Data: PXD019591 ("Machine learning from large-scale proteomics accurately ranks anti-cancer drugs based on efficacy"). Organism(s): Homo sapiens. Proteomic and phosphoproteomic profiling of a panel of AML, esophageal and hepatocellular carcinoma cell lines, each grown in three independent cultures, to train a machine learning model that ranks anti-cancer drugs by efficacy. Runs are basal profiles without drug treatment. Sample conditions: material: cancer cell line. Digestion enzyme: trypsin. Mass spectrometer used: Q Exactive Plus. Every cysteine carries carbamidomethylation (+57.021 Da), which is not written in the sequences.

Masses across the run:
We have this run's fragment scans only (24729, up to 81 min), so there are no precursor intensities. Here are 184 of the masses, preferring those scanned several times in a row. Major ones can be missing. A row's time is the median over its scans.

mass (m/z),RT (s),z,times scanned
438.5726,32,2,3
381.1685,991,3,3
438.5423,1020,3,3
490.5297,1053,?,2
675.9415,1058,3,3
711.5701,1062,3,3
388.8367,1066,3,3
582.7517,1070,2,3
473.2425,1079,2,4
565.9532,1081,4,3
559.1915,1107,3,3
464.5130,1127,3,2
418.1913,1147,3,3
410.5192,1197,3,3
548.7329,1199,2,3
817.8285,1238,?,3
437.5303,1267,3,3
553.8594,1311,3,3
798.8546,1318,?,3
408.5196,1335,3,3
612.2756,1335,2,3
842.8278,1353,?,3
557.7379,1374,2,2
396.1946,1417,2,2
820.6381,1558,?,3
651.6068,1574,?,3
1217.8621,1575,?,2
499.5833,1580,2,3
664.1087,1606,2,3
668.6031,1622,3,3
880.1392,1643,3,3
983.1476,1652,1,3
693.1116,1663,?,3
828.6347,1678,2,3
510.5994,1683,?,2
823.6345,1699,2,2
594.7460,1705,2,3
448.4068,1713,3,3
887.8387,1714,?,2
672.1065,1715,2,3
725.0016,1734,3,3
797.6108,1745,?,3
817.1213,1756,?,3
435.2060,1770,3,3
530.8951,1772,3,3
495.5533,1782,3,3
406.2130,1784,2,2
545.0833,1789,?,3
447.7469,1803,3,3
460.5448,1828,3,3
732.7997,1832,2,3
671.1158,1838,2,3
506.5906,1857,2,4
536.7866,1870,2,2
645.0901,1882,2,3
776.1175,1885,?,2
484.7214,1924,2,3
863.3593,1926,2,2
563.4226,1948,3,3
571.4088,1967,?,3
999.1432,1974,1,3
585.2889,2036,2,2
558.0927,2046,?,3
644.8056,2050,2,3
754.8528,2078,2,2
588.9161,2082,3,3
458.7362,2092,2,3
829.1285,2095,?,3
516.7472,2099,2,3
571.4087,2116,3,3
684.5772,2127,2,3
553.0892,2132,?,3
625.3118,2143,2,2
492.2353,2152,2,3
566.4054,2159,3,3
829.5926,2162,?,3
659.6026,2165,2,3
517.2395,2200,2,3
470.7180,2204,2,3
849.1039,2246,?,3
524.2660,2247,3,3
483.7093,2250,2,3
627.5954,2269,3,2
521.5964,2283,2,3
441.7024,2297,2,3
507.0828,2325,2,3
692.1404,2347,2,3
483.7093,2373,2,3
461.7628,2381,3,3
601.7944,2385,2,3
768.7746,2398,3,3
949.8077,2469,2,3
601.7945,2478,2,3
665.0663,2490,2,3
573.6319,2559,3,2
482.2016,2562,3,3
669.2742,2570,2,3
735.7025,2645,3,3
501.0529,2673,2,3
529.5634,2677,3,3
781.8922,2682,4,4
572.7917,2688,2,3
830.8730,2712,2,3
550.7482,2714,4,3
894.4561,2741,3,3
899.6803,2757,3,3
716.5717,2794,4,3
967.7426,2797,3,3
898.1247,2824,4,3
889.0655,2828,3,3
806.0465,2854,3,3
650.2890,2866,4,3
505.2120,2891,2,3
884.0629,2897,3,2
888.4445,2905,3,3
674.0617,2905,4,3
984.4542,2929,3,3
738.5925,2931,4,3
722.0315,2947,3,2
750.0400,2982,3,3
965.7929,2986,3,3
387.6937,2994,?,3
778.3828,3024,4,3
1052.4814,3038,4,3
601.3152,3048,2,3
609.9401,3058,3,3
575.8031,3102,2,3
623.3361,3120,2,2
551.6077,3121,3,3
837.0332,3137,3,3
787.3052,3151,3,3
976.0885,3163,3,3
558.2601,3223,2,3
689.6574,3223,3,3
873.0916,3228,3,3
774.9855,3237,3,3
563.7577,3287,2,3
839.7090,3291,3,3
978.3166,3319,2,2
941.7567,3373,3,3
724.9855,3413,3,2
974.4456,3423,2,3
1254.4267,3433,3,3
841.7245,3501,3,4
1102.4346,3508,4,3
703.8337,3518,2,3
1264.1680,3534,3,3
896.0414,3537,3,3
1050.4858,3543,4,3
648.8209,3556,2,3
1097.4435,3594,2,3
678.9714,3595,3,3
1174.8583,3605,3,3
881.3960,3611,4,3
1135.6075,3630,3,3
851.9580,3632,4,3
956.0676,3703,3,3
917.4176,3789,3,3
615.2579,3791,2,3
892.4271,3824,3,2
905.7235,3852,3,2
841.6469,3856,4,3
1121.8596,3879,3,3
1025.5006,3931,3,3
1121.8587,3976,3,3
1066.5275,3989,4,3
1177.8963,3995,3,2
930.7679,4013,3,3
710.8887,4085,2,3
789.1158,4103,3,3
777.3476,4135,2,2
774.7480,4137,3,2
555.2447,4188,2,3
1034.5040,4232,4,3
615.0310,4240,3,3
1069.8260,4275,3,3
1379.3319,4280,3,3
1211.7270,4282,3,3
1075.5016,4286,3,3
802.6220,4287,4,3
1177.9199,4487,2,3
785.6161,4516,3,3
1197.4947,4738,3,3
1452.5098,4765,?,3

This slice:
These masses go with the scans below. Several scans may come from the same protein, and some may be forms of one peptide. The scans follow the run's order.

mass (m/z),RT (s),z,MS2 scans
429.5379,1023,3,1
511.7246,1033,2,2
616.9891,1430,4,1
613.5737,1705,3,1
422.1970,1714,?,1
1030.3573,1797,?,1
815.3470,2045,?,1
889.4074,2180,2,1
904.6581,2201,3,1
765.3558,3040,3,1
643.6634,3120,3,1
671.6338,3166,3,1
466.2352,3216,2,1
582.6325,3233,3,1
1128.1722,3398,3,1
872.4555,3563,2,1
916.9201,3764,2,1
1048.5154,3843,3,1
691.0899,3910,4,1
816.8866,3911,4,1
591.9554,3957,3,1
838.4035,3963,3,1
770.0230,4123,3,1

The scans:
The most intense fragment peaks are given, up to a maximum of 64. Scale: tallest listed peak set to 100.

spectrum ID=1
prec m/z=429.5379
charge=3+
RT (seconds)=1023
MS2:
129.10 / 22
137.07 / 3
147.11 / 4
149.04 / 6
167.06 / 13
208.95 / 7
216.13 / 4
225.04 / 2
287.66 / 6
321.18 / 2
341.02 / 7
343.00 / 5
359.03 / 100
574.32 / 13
Ion assignments: 147.11 -> y1 +K; 321.18 -> y3 +SS; 574.32 -> y6 +PGV; 287.66 -> y6++; 216.13 -> b2 +KS; 129.10 -> y1-H2O
Possible identities:
1) KSS[Phospho]DSKPGVSSK - tentative, 40%
2) KSSDS[Phospho]KPGVSSK - doubtful, 30%
3) KS[Phospho]SDSKPGVSSK - doubtful, 20%
From: FMR1-interacting protein NUFIP2 (NUFIP2, Q7Z417)

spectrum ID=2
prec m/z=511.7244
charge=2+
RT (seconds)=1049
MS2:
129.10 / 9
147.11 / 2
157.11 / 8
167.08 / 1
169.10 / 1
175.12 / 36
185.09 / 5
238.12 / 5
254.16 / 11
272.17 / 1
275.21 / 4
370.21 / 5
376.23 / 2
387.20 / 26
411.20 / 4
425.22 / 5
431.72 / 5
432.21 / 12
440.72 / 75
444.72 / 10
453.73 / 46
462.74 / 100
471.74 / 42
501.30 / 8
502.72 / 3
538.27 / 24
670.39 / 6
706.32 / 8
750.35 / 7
Ion assignments: 175.12 -> y1 +R; 387.20 -> y3 +PD; 254.16 -> b2 +RP; 538.27 -> b5-H3PO4; 750.35 -> b7-H3PO4; 462.74 -> p-H3PO4++; 502.72 -> p-H2O++
Possible identities:
1) RPNTS[Phospho]PDR - fairly confident, 85%
2) RPNT[Phospho]SPDR - doubtful, 5%
From: Zinc finger CCCH domain-containing protein 18 (ZC3H18, Q86VM9)

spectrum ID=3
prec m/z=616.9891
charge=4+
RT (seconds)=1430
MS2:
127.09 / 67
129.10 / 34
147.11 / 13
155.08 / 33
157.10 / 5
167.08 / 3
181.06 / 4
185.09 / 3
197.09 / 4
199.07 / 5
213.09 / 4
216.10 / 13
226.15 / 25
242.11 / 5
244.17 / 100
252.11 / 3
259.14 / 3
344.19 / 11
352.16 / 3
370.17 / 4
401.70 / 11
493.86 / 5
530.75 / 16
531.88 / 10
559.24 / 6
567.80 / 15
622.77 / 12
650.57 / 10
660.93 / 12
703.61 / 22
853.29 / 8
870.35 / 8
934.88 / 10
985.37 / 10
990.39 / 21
Ion assignments: 147.11 -> y1 +K; 244.17 -> y2 +P; 344.19 -> y6++; 401.70 -> y7++ +D; 530.75 -> y9++ +EE; 493.86 -> y12+++ +HS[Phospho]D; 531.88 -> y13+++ +N; 155.08 -> b2 +GP; 242.11 -> b3 +S; 370.17 -> b4 +Q; 129.10 -> y1-H2O; 226.15 -> y2-H2O; 622.77 -> y11-H3PO4++; 870.35 -> y15-H3PO4++; 934.88 -> y16-H3PO4++; 127.09 -> a2; 157.10 -> PS-CO internal; 167.08 -> PS-H2O internal; 185.09 -> PS internal; 216.10 -> SQ internal; 252.11 -> NH internal
Possible identities:
1) GPSQEEEDNHS[Phospho]DEEDRASEPK - confident, 98%
From: Zinc finger CCCH domain-containing protein 18 (ZC3H18, Q86VM9)

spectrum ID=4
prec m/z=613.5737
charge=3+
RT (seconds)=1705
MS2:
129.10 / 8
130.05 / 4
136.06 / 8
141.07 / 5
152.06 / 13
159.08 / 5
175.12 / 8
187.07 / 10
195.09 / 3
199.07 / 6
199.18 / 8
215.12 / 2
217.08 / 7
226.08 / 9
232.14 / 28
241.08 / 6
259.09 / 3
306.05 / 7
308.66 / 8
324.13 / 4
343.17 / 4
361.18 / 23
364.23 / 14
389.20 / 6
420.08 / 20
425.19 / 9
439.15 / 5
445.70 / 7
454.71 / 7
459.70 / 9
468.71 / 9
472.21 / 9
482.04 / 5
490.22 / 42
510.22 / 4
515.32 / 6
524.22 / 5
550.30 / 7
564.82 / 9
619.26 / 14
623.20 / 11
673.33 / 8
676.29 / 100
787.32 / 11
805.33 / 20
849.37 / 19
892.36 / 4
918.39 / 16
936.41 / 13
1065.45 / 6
Ion assignments: 175.12 -> y1 +R; 232.14 -> y2 +G; 361.18 -> y3 +E; 490.22 -> y4 +E; 619.26 -> y5 +E; 676.29 -> y6 +G; 805.33 -> y7 +E; 892.36 -> y8 +S; 364.23 -> b3 +LIH; 550.30 -> b5 +GE; 343.17 -> y3-H2O; 472.21 -> y4-H2O; 787.32 -> y7-H2O; 849.37 -> b8-H3PO4; 425.19 -> b8-H3PO4++; 936.41 -> b9-H3PO4; 468.71 -> b9-H3PO4++; 1065.45 -> b10-H3PO4; 199.18 -> a2; 159.08 -> GE-CO internal; 187.07 -> GE internal; 195.09 -> HG internal; 199.07 -> SE-H2O internal; 217.08 -> SE internal; 241.08 -> EE-H2O internal; 259.09 -> EE internal; 324.13 -> HGE internal; 439.15 -> HGED internal
Possible identities:
1) LIHGEDS[Phospho]DSEGEEEGR - confident, 99%
From: (E3-independent) E2 ubiquitin-conjugating enzyme (UBE2O, Q9C0C9)

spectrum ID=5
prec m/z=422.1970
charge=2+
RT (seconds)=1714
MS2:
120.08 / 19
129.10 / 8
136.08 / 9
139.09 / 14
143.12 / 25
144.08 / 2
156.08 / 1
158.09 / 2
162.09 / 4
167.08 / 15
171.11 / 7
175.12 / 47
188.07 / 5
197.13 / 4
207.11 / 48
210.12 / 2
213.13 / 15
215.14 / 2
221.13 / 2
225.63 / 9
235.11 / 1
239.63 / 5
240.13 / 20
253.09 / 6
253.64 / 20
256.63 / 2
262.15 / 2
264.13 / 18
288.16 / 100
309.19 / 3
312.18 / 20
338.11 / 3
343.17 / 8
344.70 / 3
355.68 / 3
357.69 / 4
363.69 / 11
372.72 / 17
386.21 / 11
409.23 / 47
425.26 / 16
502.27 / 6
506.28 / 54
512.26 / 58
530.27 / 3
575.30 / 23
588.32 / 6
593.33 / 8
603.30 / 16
Ion assignments: 175.12 -> y1 +R; 312.18 -> y2 +H; 409.23 -> y3 +P; 506.28 -> y4 +P; 253.64 -> y4++; 171.11 -> b2 +GI; 338.11 -> b3 +S[Phospho]; 158.09 -> y1-NH3; 575.30 -> y5-H3PO4; 288.16 -> y5-H3PO4++; 344.70 -> y6-H3PO4++; 240.13 -> b3-H3PO4; 143.12 -> a2
Possible identities:
1) GIS[Phospho]PPHR - confident, 99%
From: Isoform PML-2 of Protein PML (PML, P29590-8) (or a close relative)

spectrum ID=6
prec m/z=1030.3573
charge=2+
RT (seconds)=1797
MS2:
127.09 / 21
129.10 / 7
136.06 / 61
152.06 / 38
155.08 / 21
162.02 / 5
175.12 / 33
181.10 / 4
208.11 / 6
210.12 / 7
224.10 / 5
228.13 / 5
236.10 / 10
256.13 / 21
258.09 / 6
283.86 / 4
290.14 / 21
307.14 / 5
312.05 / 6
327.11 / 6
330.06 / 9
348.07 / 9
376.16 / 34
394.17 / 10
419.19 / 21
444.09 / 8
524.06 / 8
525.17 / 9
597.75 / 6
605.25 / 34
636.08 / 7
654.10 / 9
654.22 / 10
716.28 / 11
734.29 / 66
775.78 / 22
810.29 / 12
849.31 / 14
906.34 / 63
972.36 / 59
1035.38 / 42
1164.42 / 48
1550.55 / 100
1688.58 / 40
Ion assignments: 175.12 -> y1 +R; 290.14 -> y2 +D; 419.19 -> y3 +E; 605.25 -> y5 +GE; 734.29 -> y6 +E; 849.31 -> y7 +D; 906.34 -> y8 +G; 1035.38 -> y9 +E; 1164.42 -> y10 +E; 1550.55 -> y13 +PCE; 775.78 -> y13++; 155.08 -> b2 +GP; 256.13 -> b3 +T; 716.28 -> y6-H2O; 810.29 -> y14-H3PO4++; 127.09 -> a2; 228.13 -> a3; 258.09 -> PC internal
Possible identities:
1) GPTSS[Phospho]PCEEEGDEGEEDR - fairly confident, 95%
From: Zinc finger CCCH domain-containing protein 18 (ZC3H18, Q86VM9)

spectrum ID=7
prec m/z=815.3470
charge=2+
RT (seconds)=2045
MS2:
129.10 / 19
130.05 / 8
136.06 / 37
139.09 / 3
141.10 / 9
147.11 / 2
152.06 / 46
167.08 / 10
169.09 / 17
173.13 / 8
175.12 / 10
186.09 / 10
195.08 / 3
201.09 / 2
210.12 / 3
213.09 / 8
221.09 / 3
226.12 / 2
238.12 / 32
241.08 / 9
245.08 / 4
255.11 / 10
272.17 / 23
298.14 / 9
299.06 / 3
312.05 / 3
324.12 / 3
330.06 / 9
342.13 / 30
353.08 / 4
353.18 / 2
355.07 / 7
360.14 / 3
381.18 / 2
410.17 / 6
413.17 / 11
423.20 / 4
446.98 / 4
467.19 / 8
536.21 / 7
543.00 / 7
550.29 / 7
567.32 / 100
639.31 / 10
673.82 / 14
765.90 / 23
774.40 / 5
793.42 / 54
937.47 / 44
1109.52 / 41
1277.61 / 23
Ion assignments: 175.12 -> y1 +R; 272.17 -> y2 +P; 567.32 -> y5 +PPT; 793.42 -> y7 +PE; 937.47 -> y9 +GS; 1109.52 -> y11 +GD; 1277.61 -> y13 +PA; 639.31 -> y13++; 186.09 -> b2 +GQ; 353.08 -> b3 +S[Phospho]; 550.29 -> y5-NH3; 673.82 -> y14-H3PO4++; 255.11 -> b3-H3PO4; 423.20 -> b5-H3PO4; 226.12 -> PAG internal
Possible identities:
1) GQS[Phospho]PAGDGSPEPPTPR - confident, 99%
From: Nucleolar protein 6 (NOL6, Q9H6R4)

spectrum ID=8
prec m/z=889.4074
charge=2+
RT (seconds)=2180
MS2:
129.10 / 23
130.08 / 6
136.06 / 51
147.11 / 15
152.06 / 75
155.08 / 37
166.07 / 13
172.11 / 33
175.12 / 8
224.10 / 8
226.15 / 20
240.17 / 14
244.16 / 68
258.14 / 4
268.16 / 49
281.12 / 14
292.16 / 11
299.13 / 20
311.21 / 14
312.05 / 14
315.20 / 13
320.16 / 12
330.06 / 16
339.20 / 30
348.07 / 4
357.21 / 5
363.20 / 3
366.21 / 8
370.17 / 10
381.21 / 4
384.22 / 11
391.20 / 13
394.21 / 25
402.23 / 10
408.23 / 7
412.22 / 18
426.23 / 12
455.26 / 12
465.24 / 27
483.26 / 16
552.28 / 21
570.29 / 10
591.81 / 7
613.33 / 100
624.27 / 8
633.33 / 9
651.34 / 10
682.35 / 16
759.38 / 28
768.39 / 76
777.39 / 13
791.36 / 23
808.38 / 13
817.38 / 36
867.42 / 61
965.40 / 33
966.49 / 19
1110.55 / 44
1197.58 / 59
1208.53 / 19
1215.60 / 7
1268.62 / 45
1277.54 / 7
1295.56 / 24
Ion assignments: 147.11 -> y1 +K; 244.16 -> y2 +P; 315.20 -> y3 +A; 402.23 -> y4 +S; 613.33 -> y6 +PN; 965.40 -> y9 +GQS[Phospho]; 1208.53 -> y12 +GSV; 1295.56 -> y13 +S; 817.38 -> y17++; 299.13 -> b4; 412.22 -> b5 +L; 483.26 -> b6 +A; 570.29 -> b7 +S; 129.10 -> y1-H2O; 130.08 -> y1-NH3; 226.15 -> y2-H2O; 384.22 -> y4-H2O; 682.35 -> y7-H3PO4; 867.42 -> y9-H3PO4; 966.49 -> y10-H3PO4; 1110.55 -> y12-H3PO4; 1197.58 -> y13-H3PO4; 1277.54 -> y13-H2O; 1268.62 -> y14-H3PO4; 768.39 -> y17-H3PO4++; 808.38 -> y17-H2O++; 224.10 -> b3-H2O; 281.12 -> b4-H2O; 394.21 -> b5-H2O; 465.24 -> b6-H2O; 552.28 -> b7-H2O; 455.26 -> a6; 155.08 -> PG internal; 268.16 -> PGL internal; 339.20 -> PGLA internal; 370.17 -> PNSA internal; 426.23 -> PGLAS internal
Possible identities:
1) GSPGLASGSVGQS[Phospho]PNSAPK - confident, 99%
From: Scavenger receptor class F member 1 (SCARF1, Q14162)

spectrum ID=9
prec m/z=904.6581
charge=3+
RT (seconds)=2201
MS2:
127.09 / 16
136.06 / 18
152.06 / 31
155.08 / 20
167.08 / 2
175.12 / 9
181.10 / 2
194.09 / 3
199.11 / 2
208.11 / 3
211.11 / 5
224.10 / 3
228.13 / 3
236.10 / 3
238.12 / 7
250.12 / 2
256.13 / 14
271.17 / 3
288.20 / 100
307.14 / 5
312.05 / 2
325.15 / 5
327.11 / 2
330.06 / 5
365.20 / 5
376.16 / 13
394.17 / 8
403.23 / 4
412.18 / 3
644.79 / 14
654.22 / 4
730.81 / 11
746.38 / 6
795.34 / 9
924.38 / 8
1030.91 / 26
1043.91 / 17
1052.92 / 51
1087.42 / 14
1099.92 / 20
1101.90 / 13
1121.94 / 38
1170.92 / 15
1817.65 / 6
Ion assignments: 175.12 -> y1 +R; 288.20 -> y2 +L; 403.23 -> y3 +D; 1101.90 -> y18++; 155.08 -> b2 +GP; 256.13 -> b3 +T; 271.17 -> y2-NH3; 365.20 -> y6-H3PO4++; 644.79 -> y11-H3PO4++; 730.81 -> y13-H3PO4++; 795.34 -> y14-H3PO4++; 1052.92 -> y18-H3PO4++; 238.12 -> b3-H2O; 325.15 -> b4-H2O; 412.18 -> b5-H3PO4; 127.09 -> a2; 228.13 -> a3; 181.10 -> PT-H2O internal; 199.11 -> PT internal
Possible identities:
1) GPTSS[Phospho]PCEEEGDEGEEDRT[Phospho]SDLR - tentative, 45%
2) GPTSS[Phospho]PCEEEGDEGEEDRTS[Phospho]DLR - doubtful, 35%
3) GPTS[Phospho]SPCEEEGDEGEEDRT[Phospho]SDLR - doubtful, 5%
From: Zinc finger CCCH domain-containing protein 18 (ZC3H18, Q86VM9)

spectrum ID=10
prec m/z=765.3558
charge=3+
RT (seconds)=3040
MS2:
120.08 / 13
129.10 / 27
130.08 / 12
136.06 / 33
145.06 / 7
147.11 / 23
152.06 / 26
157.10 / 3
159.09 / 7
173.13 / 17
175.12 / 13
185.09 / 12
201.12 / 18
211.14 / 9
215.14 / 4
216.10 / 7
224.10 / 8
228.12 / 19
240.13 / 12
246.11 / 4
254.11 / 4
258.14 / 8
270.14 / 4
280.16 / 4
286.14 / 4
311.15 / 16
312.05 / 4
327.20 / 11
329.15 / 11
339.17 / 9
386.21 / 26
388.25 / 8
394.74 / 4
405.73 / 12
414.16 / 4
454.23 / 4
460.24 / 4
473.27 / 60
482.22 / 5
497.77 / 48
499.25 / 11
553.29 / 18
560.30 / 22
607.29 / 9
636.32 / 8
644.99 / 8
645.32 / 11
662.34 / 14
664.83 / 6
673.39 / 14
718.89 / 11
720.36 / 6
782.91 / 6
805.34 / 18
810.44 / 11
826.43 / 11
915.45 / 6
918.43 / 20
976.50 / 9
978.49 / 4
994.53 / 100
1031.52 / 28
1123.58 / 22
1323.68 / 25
Ion assignments: 147.11 -> y1 +K; 388.25 -> y3 +LQ; 560.30 -> y5 +GD; 673.39 -> y6 +I; 810.44 -> y7 +H; 405.73 -> y7++; 994.53 -> y9 +PS; 497.77 -> y9++; 1123.58 -> y10 +E; 1323.68 -> y12 +SL; 662.34 -> y12++; 718.89 -> y13++ +L; 782.91 -> y15++ +GA; 826.43 -> y16++ +S; 145.06 -> b2 +SG; 246.11 -> b3 +T; 129.10 -> y1-H2O; 130.08 -> y1-NH3; 258.14 -> y2-NH3; 976.50 -> y9-H2O; 553.29 -> y10-H2O++; 329.15 -> b4-H2O; 157.10 -> PS-CO internal; 173.13 -> LS-CO internal; 185.09 -> PS internal; 201.12 -> LS internal; 216.10 -> SGA internal; 286.14 -> IGD internal
Possible identities:
1) SGTTS[Phospho]ESGALSLEPSHIGDLQK - tentative, 45%
2) SGTT[Phospho]SESGALSLEPSHIGDLQK - tentative, 45%
3) SGT[Phospho]TSESGALSLEPSHIGDLQK - doubtful, 5%
From: FMR1-interacting protein NUFIP2 (NUFIP2, Q7Z417)

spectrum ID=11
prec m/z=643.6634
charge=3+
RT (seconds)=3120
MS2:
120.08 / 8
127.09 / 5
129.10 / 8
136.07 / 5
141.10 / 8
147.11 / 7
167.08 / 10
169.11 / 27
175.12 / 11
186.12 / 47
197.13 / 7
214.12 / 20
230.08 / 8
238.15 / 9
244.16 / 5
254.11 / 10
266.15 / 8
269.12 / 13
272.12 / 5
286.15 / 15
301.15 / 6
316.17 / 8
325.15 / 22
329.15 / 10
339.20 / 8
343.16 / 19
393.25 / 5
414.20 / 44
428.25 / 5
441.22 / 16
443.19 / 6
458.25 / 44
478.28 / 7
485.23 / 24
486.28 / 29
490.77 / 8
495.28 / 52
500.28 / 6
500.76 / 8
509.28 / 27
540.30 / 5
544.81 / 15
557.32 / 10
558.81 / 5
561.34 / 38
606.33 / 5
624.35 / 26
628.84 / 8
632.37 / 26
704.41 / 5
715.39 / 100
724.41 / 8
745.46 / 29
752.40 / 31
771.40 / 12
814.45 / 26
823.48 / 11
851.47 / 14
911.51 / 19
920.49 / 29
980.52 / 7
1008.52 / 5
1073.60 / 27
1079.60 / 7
Ion assignments: 175.12 -> y1 +R; 458.25 -> y3 +PW; 557.32 -> y4 +V; 715.39 -> y6 +AS; 814.45 -> y7 +V; 911.51 -> y8 +P; 286.15 -> b2 +ER; 624.35 -> b5 +PLQ; 752.40 -> b6 +Q; 851.47 -> b7 +V; 441.22 -> y3-NH3; 980.52 -> y9-H3PO4; 490.77 -> y9-H3PO4++; 1079.60 -> y10-H3PO4; 269.12 -> b2-NH3; 478.28 -> b4-H2O; 606.33 -> b5-H2O; 920.49 -> b8-H3PO4; 509.28 -> b9-H3PO4++; 558.81 -> b10-H3PO4++; 724.41 -> a6; 823.48 -> a7; 197.13 -> PV internal; 339.20 -> PLQ internal
Possible identities:
1) ERPLQQVS[Phospho]PVASVPWR - confident, 99%
From: Uncharacterized protein KIAA1671 (KIAA1671, Q9BY89)

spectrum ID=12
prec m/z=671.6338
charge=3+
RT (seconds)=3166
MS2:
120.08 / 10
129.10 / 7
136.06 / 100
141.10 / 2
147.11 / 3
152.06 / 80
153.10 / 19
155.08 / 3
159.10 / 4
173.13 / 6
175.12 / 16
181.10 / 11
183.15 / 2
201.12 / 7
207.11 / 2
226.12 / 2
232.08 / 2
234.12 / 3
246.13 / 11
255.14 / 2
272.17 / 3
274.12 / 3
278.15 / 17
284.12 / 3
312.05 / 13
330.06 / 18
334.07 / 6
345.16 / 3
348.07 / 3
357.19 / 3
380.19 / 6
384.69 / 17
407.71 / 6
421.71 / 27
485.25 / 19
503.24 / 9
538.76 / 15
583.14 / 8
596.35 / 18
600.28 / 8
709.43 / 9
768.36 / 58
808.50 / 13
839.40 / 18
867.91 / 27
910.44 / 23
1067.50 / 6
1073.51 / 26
Ion assignments: 175.12 -> y1 +R; 485.25 -> y3 +YF; 600.28 -> y4 +D; 768.36 -> y6 +PA; 384.69 -> y6++; 839.40 -> y7 +A; 910.44 -> y8 +A; 1073.51 -> y9 +Y; 867.91 -> y15++; 181.10 -> b2-H3PO4; 278.15 -> b3-H3PO4; 357.19 -> b7-H3PO4++; 421.71 -> b8-H3PO4++; 503.24 -> b9-H3PO4++; 538.76 -> b10-H3PO4++; 155.08 -> PG internal; 284.12 -> PAD internal; 120.08 -> immonium F
Possible identities:
1) T[Phospho]PPGLQHEYAAPADYFR - confident, 99%
From: Nucleoporin p58/p45 (NUP58, Q9BVL2)

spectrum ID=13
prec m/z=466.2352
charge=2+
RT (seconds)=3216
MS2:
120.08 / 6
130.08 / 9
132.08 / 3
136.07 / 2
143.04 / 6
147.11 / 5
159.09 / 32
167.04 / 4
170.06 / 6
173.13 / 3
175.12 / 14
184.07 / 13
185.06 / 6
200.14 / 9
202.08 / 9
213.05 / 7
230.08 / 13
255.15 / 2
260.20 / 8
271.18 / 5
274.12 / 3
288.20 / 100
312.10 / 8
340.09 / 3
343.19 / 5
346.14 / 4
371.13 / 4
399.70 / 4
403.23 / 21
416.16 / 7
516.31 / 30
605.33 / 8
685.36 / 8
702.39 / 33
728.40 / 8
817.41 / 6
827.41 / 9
Ion assignments: 175.12 -> y1 +R; 288.20 -> y2 +L; 403.23 -> y3 +D; 516.31 -> y4 +L; 702.39 -> y5 +W; 230.08 -> b2 +ND; 416.16 -> b3 +W; 271.18 -> y2-NH3; 685.36 -> y5-NH3; 343.19 -> y5-NH3++; 213.05 -> b2-NH3; 202.08 -> a2; 159.09 -> immonium W
Possible identities:
1) NDWLDLR - confident, 99%
From: WD repeat-containing protein 74 (WDR74, Q6RFH5)

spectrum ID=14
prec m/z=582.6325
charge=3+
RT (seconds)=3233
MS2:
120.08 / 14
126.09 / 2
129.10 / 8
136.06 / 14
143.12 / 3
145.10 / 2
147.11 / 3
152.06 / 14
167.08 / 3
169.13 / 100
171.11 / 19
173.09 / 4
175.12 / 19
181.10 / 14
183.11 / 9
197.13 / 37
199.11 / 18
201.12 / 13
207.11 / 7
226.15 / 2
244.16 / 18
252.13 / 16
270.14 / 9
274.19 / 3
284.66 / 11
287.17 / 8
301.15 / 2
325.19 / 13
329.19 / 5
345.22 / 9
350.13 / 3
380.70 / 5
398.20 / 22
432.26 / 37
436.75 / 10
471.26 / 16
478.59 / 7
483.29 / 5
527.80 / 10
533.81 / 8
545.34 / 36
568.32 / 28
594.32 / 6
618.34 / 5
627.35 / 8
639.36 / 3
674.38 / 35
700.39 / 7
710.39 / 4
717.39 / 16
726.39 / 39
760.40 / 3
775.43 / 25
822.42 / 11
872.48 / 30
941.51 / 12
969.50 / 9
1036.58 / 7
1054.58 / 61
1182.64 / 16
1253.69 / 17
Ion assignments: 175.12 -> y1 +R; 274.19 -> y2 +V; 345.22 -> y3 +A; 432.26 -> y4 +S; 545.34 -> y5 +I; 674.38 -> y6 +E; 775.43 -> y7 +T; 872.48 -> y8 +P; 436.75 -> y8++; 197.13 -> b2 +PV; 594.32 -> b6; 941.51 -> y9-H3PO4; 471.26 -> y9-H3PO4++; 1054.58 -> y10-H3PO4; 527.80 -> y10-H3PO4++; 1182.64 -> y11-H3PO4; 1253.69 -> y12-H3PO4; 627.35 -> y12-H3PO4++; 726.39 -> y14-H3PO4++; 169.13 -> a2; 143.12 -> AV-CO internal; 145.10 -> TA-CO internal; 171.11 -> AV internal; 173.09 -> TA internal; 181.10 -> PT-H2O internal; 183.11 -> IS-H2O internal; 199.11 -> PT internal; 201.12 -> IS internal; 252.13 -> PTA-H2O internal; 270.14 -> PTA internal; 301.15 -> TAQ internal; 398.20 -> PTAQ internal
Possible identities:
1) PVPTAQLS[Phospho]PTEISAVR - confident, 99%
From: Nucleolar protein 4-like (NOL4L, Q96MY1)

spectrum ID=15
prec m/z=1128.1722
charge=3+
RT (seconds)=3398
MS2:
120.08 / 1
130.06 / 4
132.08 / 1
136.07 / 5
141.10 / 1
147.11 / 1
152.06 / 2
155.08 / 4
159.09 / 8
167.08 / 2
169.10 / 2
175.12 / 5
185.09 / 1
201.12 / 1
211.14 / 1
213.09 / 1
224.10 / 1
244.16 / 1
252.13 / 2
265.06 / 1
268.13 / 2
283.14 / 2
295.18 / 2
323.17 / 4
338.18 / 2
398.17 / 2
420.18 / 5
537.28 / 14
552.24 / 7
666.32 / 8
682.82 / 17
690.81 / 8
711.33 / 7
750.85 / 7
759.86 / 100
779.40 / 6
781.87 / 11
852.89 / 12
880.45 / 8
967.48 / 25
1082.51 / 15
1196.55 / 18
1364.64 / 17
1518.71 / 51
Ion assignments: 175.12 -> y1 +R; 338.18 -> y2 +Y; 537.28 -> y4 +AQ; 666.32 -> y5 +E; 779.40 -> y6 +L; 880.45 -> y7 +T; 967.48 -> y8 +S; 1082.51 -> y9 +D; 1196.55 -> y10 +N; 1364.64 -> y12 +PA; 682.82 -> y12++; 711.33 -> y13++ +G; 1518.71 -> y14 +P; 759.86 -> y14++; 852.89 -> y15++ +W; 185.09 -> b2 +SP; 750.85 -> y14-H2O++; 167.08 -> b2-H2O; 268.13 -> b3-H2O; 690.81 -> b13-H3PO4++; 141.10 -> PA-CO internal; 155.08 -> PG internal; 169.10 -> PA internal; 201.12 -> LS internal; 211.14 -> PI internal; 252.13 -> PGP internal; 265.06 -> S[Phospho]P internal; 283.14 -> PAN internal; 323.17 -> PGPA internal; 398.17 -> PAND internal; 552.24 -> PGPAND internal; 159.09 -> immonium W
Possible identities:
1) SPTTS[Phospho]PIYHNGQDLSWPGPANDSTLEAQYR - tentative, 55%
2) S[Phospho]PTTSPIYHNGQDLSWPGPANDSTLEAQYR - doubtful, 30%
3) SPTT[Phospho]SPIYHNGQDLSWPGPANDSTLEAQYR - doubtful, 10%
4) SPT[Phospho]TSPIYHNGQDLSWPGPANDSTLEAQYR - doubtful, 5%
From: Docking protein 3 (DOK3, Q7L591)

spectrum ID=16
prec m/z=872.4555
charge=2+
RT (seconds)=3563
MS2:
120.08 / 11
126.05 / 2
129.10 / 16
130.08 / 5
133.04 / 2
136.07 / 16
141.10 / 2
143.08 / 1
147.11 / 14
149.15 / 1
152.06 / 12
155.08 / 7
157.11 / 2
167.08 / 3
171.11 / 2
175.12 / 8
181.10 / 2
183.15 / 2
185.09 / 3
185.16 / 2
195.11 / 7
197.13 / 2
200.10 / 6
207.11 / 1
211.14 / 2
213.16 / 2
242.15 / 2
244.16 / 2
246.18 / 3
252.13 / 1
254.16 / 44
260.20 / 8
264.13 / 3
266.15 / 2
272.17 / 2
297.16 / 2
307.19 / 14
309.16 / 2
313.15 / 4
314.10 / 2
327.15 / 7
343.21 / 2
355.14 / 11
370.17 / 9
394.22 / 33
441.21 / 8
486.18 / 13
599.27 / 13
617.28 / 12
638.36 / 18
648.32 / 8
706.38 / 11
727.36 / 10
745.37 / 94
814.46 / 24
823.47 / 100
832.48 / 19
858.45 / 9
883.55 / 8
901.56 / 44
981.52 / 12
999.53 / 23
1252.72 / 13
Ion assignments: 147.11 -> y1 +K; 260.20 -> y2 +L; 648.32 -> y5 +PCM; 745.37 -> y6 +P; 858.45 -> y7 +L; 1252.72 -> y11; 254.16 -> b2 +RP; 999.53 -> b9; 129.10 -> y1-H2O; 130.08 -> y1-NH3; 307.19 -> b3-H2O; 394.22 -> b4-H3PO4; 901.56 -> b9-H3PO4; 981.52 -> b9-H2O; 823.47 -> p-H3PO4++; 183.15 -> LP-CO internal; 195.11 -> PP internal; 211.14 -> LP internal; 355.14 -> PPC internal; 599.27 -> PPCML internal; 133.04 -> immonium C(cam)
Possible identities:
1) RPAS[Phospho]PALLLPPCMLK - confident, 99%
From: Transcription factor IIIB 50 kDa subunit (BRF2, Q9HAW0)

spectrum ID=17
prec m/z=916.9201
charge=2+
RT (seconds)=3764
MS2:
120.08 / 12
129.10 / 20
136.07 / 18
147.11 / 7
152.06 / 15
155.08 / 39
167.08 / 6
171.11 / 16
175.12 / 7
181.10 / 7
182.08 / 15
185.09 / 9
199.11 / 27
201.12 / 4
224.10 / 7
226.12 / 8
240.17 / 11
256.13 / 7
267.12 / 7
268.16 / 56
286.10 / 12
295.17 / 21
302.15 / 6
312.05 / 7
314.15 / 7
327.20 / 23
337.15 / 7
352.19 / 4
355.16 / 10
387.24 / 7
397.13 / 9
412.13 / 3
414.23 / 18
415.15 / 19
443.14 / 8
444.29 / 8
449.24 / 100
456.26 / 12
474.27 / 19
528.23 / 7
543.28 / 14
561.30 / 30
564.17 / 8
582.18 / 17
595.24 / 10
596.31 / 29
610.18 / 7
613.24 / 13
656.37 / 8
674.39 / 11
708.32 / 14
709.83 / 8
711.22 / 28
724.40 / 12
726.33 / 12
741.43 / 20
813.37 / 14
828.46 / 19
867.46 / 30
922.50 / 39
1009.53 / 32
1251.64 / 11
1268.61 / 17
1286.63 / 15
Ion assignments: 182.08 -> y1 +Y; 295.17 -> y2 +L; 352.19 -> y3 +G; 449.24 -> y4 +P; 596.31 -> y5 +F; 724.40 -> y6 +K; 922.50 -> y8 +PT; 1009.53 -> y9 +S; 199.11 -> b2 +TP; 582.18 -> b5 +S[Phospho]SE; 711.22 -> b6 +E; 181.10 -> b2-H2O; 355.16 -> b4-H3PO4; 564.17 -> b5-H2O; 613.24 -> b6-H3PO4; 726.33 -> b7-H3PO4; 813.37 -> b8-H3PO4; 1286.63 -> b12-H3PO4; 171.11 -> a2; 155.08 -> PG internal; 167.08 -> SP-H2O internal; 185.09 -> SP internal; 201.12 -> IS internal; 268.16 -> PGL internal; 302.15 -> FPG internal; 327.20 -> PTK internal; 414.23 -> SPTK internal; 474.27 -> PTKF internal; 610.18 -> PS[Phospho]SEE internal; 120.08 -> immonium F
Possible identities:
1) TPS[Phospho]SEEISPTKFPGLY - tentative, 45%
2) T[Phospho]PSSEEISPTKFPGLY - doubtful, 30%
3) TPSS[Phospho]EEISPTKFPGLY - doubtful, 25%
From: RalA-binding protein 1 (RALBP1, Q15311)

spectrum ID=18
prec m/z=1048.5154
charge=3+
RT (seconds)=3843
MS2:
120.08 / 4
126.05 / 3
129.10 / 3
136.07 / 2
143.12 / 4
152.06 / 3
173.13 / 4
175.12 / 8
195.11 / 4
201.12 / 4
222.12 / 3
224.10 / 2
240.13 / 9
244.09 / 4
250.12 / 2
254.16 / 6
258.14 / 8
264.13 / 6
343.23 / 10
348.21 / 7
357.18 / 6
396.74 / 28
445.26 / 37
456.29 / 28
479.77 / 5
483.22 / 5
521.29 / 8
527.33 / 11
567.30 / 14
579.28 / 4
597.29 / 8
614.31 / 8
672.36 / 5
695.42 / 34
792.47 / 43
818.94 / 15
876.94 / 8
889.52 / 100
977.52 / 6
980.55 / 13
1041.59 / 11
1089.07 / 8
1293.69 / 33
Ion assignments: 175.12 -> y1 +R; 456.29 -> y4 +PLA; 527.33 -> y5 +A; 695.42 -> y7 +PA; 348.21 -> y7++; 792.47 -> y8 +P; 396.74 -> y8++; 889.52 -> y9 +P; 445.26 -> y9++; 876.94 -> y17++; 201.12 -> b2 +LS; 258.14 -> b3 +G; 614.31 -> b6 +INE; 980.55 -> b9 +IPR; 479.77 -> y10-H3PO4++; 240.13 -> b3-H2O; 597.29 -> b6-NH3; 1293.69 -> b12-H3PO4; 173.13 -> a2; 195.11 -> PP internal; 244.09 -> NE internal; 254.16 -> PR internal; 357.18 -> INE internal; 120.08 -> immonium F
Possible identities:
1) LSGINEIPRPFS[Phospho]PPVTSNTS[Phospho]PPPAAPLAR - leaning, 65%
2) LSGINEIPRPFS[Phospho]PPVTS[Phospho]NTSPPPAAPLAR - doubtful, 10%
3) LSGINEIPRPFS[Phospho]PPVT[Phospho]SNTSPPPAAPLAR - doubtful, 5%
From: F-BAR domain only protein 2 (FCHO2, Q0JRZ9), if the peptide is right

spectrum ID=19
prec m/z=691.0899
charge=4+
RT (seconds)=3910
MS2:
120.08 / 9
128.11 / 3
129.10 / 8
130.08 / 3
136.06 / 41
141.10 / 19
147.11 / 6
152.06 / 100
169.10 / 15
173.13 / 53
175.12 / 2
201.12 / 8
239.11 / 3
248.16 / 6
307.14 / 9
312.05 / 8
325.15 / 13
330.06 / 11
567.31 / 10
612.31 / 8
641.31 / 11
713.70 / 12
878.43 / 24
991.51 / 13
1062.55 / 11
Ion assignments: 147.11 -> y1 +K; 248.16 -> y2 +T; 567.31 -> y5 +TAF; 878.43 -> y8 +SSH; 991.51 -> y9 +L; 1062.55 -> y10 +A; 713.70 -> y20+++; 201.12 -> b2 +SI; 129.10 -> y1-H2O; 130.08 -> y1-NH3; 173.13 -> a2; 120.08 -> immonium F
Possible identities:
1) SIPASS[Phospho]PGAITHIMQQALSSHTAFTK - leaning, 65%
2) SIPAS[Phospho]SPGAITHIMQQALSSHTAFTK - doubtful, 15%
3) SIPASSPGAIT[Phospho]HIMQQALSSHTAFTK - doubtful, 5%
From: BRCA2-interacting transcriptional repressor EMSY (EMSY, Q7Z589)

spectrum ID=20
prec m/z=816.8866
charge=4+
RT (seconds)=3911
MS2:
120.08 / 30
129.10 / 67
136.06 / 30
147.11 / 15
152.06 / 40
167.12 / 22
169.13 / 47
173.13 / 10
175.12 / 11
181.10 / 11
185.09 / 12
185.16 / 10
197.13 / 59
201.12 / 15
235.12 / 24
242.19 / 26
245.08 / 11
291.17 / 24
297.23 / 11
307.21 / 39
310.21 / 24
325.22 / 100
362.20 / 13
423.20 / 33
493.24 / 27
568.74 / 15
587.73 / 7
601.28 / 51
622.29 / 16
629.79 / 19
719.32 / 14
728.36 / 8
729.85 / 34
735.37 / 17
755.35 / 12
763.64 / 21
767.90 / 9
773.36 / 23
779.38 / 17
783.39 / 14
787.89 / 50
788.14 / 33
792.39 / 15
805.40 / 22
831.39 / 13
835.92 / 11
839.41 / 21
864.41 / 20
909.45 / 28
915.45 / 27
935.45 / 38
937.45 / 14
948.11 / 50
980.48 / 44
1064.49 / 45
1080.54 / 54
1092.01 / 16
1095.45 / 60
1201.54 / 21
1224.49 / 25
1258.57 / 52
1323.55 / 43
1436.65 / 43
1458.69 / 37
Ion assignments: 147.11 -> y1 +K; 291.17 -> y3 +GS; 362.20 -> y4 +A; 493.24 -> y5 +M; 622.29 -> y6 +E; 735.37 -> y7 +L; 935.45 -> y9 +EA; 1064.49 -> y10 +E; 1201.54 -> y11 +H; 601.28 -> y11++; 1258.57 -> y12 +G; 629.79 -> y12++; 1458.69 -> y14 +SL; 729.85 -> y14++; 779.38 -> y15++ +V; 835.92 -> y16++ +L; 980.48 -> y19++ +TST; 1080.54 -> y21++ +SL; 948.11 -> y27+++; 242.19 -> b2 +KI; 423.20 -> b3 +T[Phospho]; 129.10 -> y1-H2O; 325.22 -> b3-H3PO4; 773.36 -> b7-H3PO4; 587.73 -> b10-H2O++; 805.40 -> b15-H3PO4++; 1092.01 -> b20-H2O++; 792.39 -> p-H3PO4++++; 173.13 -> SL-CO internal; 185.09 -> PS internal; 201.12 -> SL internal; 235.12 -> PH internal
Possible identities:
1) KIT[Phospho]PPSS[Phospho]PHSLTSTLVSLGHEEALEMAGSK - leaning, 75%
2) KIT[Phospho]PPS[Phospho]SPHSLTSTLVSLGHEEALEMAGSK - doubtful, 20%
From: Uncharacterized protein KIAA1671 (KIAA1671, Q9BY89)

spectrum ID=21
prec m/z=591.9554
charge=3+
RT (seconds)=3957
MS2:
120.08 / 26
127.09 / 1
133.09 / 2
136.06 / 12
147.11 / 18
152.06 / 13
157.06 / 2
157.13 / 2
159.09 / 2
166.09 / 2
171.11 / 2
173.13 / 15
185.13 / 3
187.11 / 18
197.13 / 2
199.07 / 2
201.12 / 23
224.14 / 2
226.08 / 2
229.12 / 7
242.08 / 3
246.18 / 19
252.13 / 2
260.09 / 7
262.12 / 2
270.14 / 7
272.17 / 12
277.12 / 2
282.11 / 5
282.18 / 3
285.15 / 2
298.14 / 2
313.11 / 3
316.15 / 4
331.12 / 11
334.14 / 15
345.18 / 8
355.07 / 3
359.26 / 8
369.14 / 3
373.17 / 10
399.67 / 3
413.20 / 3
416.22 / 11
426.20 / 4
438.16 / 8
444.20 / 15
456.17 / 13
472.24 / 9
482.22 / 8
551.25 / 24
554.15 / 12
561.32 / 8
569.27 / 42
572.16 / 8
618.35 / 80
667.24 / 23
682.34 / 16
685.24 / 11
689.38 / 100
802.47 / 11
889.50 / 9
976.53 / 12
Ion assignments: 246.18 -> y2 +VK; 359.26 -> y3 +I; 561.32 -> y5 +SD; 618.35 -> y6 +G; 689.38 -> y7 +A; 802.47 -> y8 +L; 889.50 -> y9 +S; 976.53 -> y10 +S; 572.16 -> b5; 685.24 -> b6 +I; 157.06 -> b2-H3PO4; 554.15 -> b5-H2O; 667.24 -> b6-H2O; 157.13 -> LA-CO internal; 173.13 -> LS-CO internal; 185.13 -> LA internal; 201.12 -> LS internal; 229.12 -> DI internal; 242.08 -> GSD-H2O internal; 260.09 -> GSD internal; 298.14 -> SDI-H2O internal; 316.15 -> SDI internal; 331.12 -> AGSD internal; 373.17 -> GSDI internal
Possible identities:
1) S[Phospho]SSETILSSLAGSDIVK - tentative, 40%
2) SS[Phospho]SETILSSLAGSDIVK - doubtful, 35%
3) SSS[Phospho]ETILSSLAGSDIVK - doubtful, 20%
From: Cerebellar degeneration-related protein 2 (CDR2, Q01850)

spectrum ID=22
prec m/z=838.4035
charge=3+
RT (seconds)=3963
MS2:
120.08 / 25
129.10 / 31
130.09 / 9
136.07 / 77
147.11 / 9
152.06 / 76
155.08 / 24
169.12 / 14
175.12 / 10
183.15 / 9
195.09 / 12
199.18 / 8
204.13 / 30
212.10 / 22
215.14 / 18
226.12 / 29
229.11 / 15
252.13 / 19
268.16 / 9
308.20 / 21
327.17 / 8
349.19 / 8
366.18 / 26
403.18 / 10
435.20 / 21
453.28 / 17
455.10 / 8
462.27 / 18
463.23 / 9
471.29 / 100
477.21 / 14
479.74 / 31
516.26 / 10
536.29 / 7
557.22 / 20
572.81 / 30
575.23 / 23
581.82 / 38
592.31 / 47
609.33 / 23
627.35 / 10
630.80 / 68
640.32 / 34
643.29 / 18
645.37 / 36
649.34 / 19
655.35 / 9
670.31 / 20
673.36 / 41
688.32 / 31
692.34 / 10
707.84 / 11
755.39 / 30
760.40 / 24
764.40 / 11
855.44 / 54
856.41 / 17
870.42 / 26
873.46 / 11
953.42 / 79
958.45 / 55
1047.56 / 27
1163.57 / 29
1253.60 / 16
Ion assignments: 147.11 -> y1 +K; 204.13 -> y2 +G; 471.29 -> y5 +PGL; 953.42 -> y9; 477.21 -> y9++; 630.80 -> y12++ +PPL; 707.84 -> y14++ +PG; 575.23 -> b6; 688.32 -> b7 +L; 1253.60 -> b14; 129.10 -> y1-H2O; 627.35 -> y7-H3PO4; 855.44 -> y9-H3PO4; 581.82 -> y12-H3PO4++; 764.40 -> y17-H3PO4++; 557.22 -> b6-H2O; 670.31 -> b7-H2O; 870.42 -> b9-H2O; 212.10 -> PGG internal; 252.13 -> PGP internal; 268.16 -> PGL internal; 308.20 -> PPL internal; 349.19 -> PGPP internal; 366.18 -> PGGPG internal; 403.18 -> SSDL internal; 462.27 -> PGPPL internal; 463.23 -> PGGPGP internal; 536.29 -> PPLPM internal
Possible identities:
1) LGDSSDLLSPGGPGPPLPMSS[Phospho]PGLGK - leaning, 75%
2) LGDSSDLLSPGGPGPPLPMS[Phospho]SPGLGK - doubtful, 15%
From: RAS guanyl-releasing protein 4 (RASGRP4, Q8TDF6)

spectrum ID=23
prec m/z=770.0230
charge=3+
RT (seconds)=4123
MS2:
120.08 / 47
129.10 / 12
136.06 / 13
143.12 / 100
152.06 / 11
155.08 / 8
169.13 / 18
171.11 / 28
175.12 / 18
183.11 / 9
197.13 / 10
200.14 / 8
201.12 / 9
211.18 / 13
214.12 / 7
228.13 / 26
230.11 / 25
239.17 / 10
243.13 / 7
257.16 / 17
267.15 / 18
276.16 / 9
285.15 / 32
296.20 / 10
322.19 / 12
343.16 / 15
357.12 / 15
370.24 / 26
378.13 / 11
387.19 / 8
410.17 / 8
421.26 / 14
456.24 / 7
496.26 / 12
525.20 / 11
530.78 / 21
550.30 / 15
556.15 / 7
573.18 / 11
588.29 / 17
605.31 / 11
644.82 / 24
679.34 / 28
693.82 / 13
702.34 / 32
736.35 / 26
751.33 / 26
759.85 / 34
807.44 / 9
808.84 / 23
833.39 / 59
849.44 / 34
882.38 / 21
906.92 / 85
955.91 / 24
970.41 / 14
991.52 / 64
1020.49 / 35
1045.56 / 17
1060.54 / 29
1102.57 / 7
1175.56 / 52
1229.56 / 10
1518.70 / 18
Ion assignments: 175.12 -> y1 +R; 322.19 -> y2 +F; 421.26 -> y3 +V; 550.30 -> y4 +E; 679.34 -> y5 +E; 807.44 -> y6 +K; 991.52 -> y8 +PS; 496.26 -> y8++; 693.82 -> y11++ +LDS[Phospho]; 751.33 -> y12++ +D; 808.84 -> y13++ +D; 882.38 -> y14++ +F; 955.91 -> y15++ +F; 171.11 -> b2 +GI; 228.13 -> b3 +G; 285.15 -> b4 +G; 1060.54 -> y9-H3PO4; 530.78 -> y9-H3PO4++; 1175.56 -> y10-H3PO4; 588.29 -> y10-H3PO4++; 644.82 -> y11-H3PO4++; 702.34 -> y12-H3PO4++; 1518.70 -> y13-H3PO4; 759.85 -> y13-H3PO4++; 833.39 -> y14-H3PO4++; 906.92 -> y15-H3PO4++; 1020.49 -> y18-H3PO4++; 267.15 -> b4-H2O; 143.12 -> a2; 200.14 -> a3; 257.16 -> a4; 378.13 -> FDD internal; 410.17 -> FFD internal; 525.20 -> FFDD internal; 120.08 -> immonium F
Possible identities:
1) GIGGIFFDDLDS[Phospho]PSKEEVFR - confident, 99%
From: Oxygen-dependent coproporphyrinogen-III oxidase, mitochondrial (CPOX, P36551)

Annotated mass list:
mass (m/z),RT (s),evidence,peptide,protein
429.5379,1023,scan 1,KSS[Phospho]DSKPGVSSK (site uncertain),NUFIP2
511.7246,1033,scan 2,RPNTS[Phospho]PDR (site uncertain),ZC3H18
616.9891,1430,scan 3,GPSQEEEDNHS[Phospho]DEEDRASEPK,ZC3H18
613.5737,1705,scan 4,LIHGEDS[Phospho]DSEGEEEGR,UBE2O
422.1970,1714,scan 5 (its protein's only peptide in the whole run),GIS[Phospho]PPHR,PML (or a close relative) (rests on one peptide)
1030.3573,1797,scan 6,GPTSS[Phospho]PCEEEGDEGEEDR,ZC3H18
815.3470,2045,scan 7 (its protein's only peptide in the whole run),GQS[Phospho]PAGDGSPEPPTPR,NOL6 (rests on one peptide)
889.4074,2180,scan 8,GSPGLASGSVGQS[Phospho]PNSAPK,SCARF1
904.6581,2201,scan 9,GPTSS[Phospho]PCEEEGDEGEEDRT[Phospho]SDLR (site uncertain),ZC3H18
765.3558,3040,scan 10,SGTTS[Phospho]ESGALSLEPSHIGDLQK (site uncertain),NUFIP2
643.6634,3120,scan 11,ERPLQQVS[Phospho]PVASVPWR,KIAA1671
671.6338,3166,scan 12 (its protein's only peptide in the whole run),T[Phospho]PPGLQHEYAAPADYFR,NUP58 (rests on one peptide)
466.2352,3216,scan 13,NDWLDLR,WDR74
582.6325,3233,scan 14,PVPTAQLS[Phospho]PTEISAVR,NOL4L
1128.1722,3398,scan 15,SPTTS[Phospho]PIYHNGQDLSWPGPANDSTLEAQYR (site uncertain),DOK3
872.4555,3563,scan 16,RPAS[Phospho]PALLLPPCMLK,BRF2
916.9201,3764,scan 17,TPS[Phospho]SEEISPTKFPGLY (site uncertain),RALBP1
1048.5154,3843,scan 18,LSGINEIPRPFS[Phospho]PPVTSNTS[Phospho]PPPAAPLAR (uncertain),"FCHO2, if the peptide is right"
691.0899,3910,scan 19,SIPASS[Phospho]PGAITHIMQQALSSHTAFTK (site uncertain),EMSY
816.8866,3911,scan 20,KIT[Phospho]PPSS[Phospho]PHSLTSTLVSLGHEEALEMAGSK (site uncertain),KIAA1671
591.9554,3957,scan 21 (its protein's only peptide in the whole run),S[Phospho]SSETILSSLAGSDIVK (site uncertain),CDR2 (rests on one peptide)
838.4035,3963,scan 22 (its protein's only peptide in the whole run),LGDSSDLLSPGGPGPPLPMSS[Phospho]PGLGK (site uncertain),RASGRP4 (rests on one peptide)
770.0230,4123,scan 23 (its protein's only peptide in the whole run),GIGGIFFDDLDS[Phospho]PSKEEVFR,CPOX (rests on one peptide)

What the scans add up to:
- Scans 1 and 10: 2 peptides of FMR1-interacting protein NUFIP2 (NUFIP2, Q7Z417). These scans cover residues 302-313 and 582-603 of its 695 residues.
- Scans 2, 3, 6 and 9: 4 peptides of Zinc finger CCCH domain-containing protein 18 (ZC3H18, Q86VM9). These scans cover residues 57-77, 91-113 and 848-855 of its 953 residues.
- Scans 11 and 20: 2 peptides of Uncharacterized protein KIAA1671 (KIAA1671, Q9BY89). These scans cover residues 1057-1086 and 1481-1496 of its 1806 residues.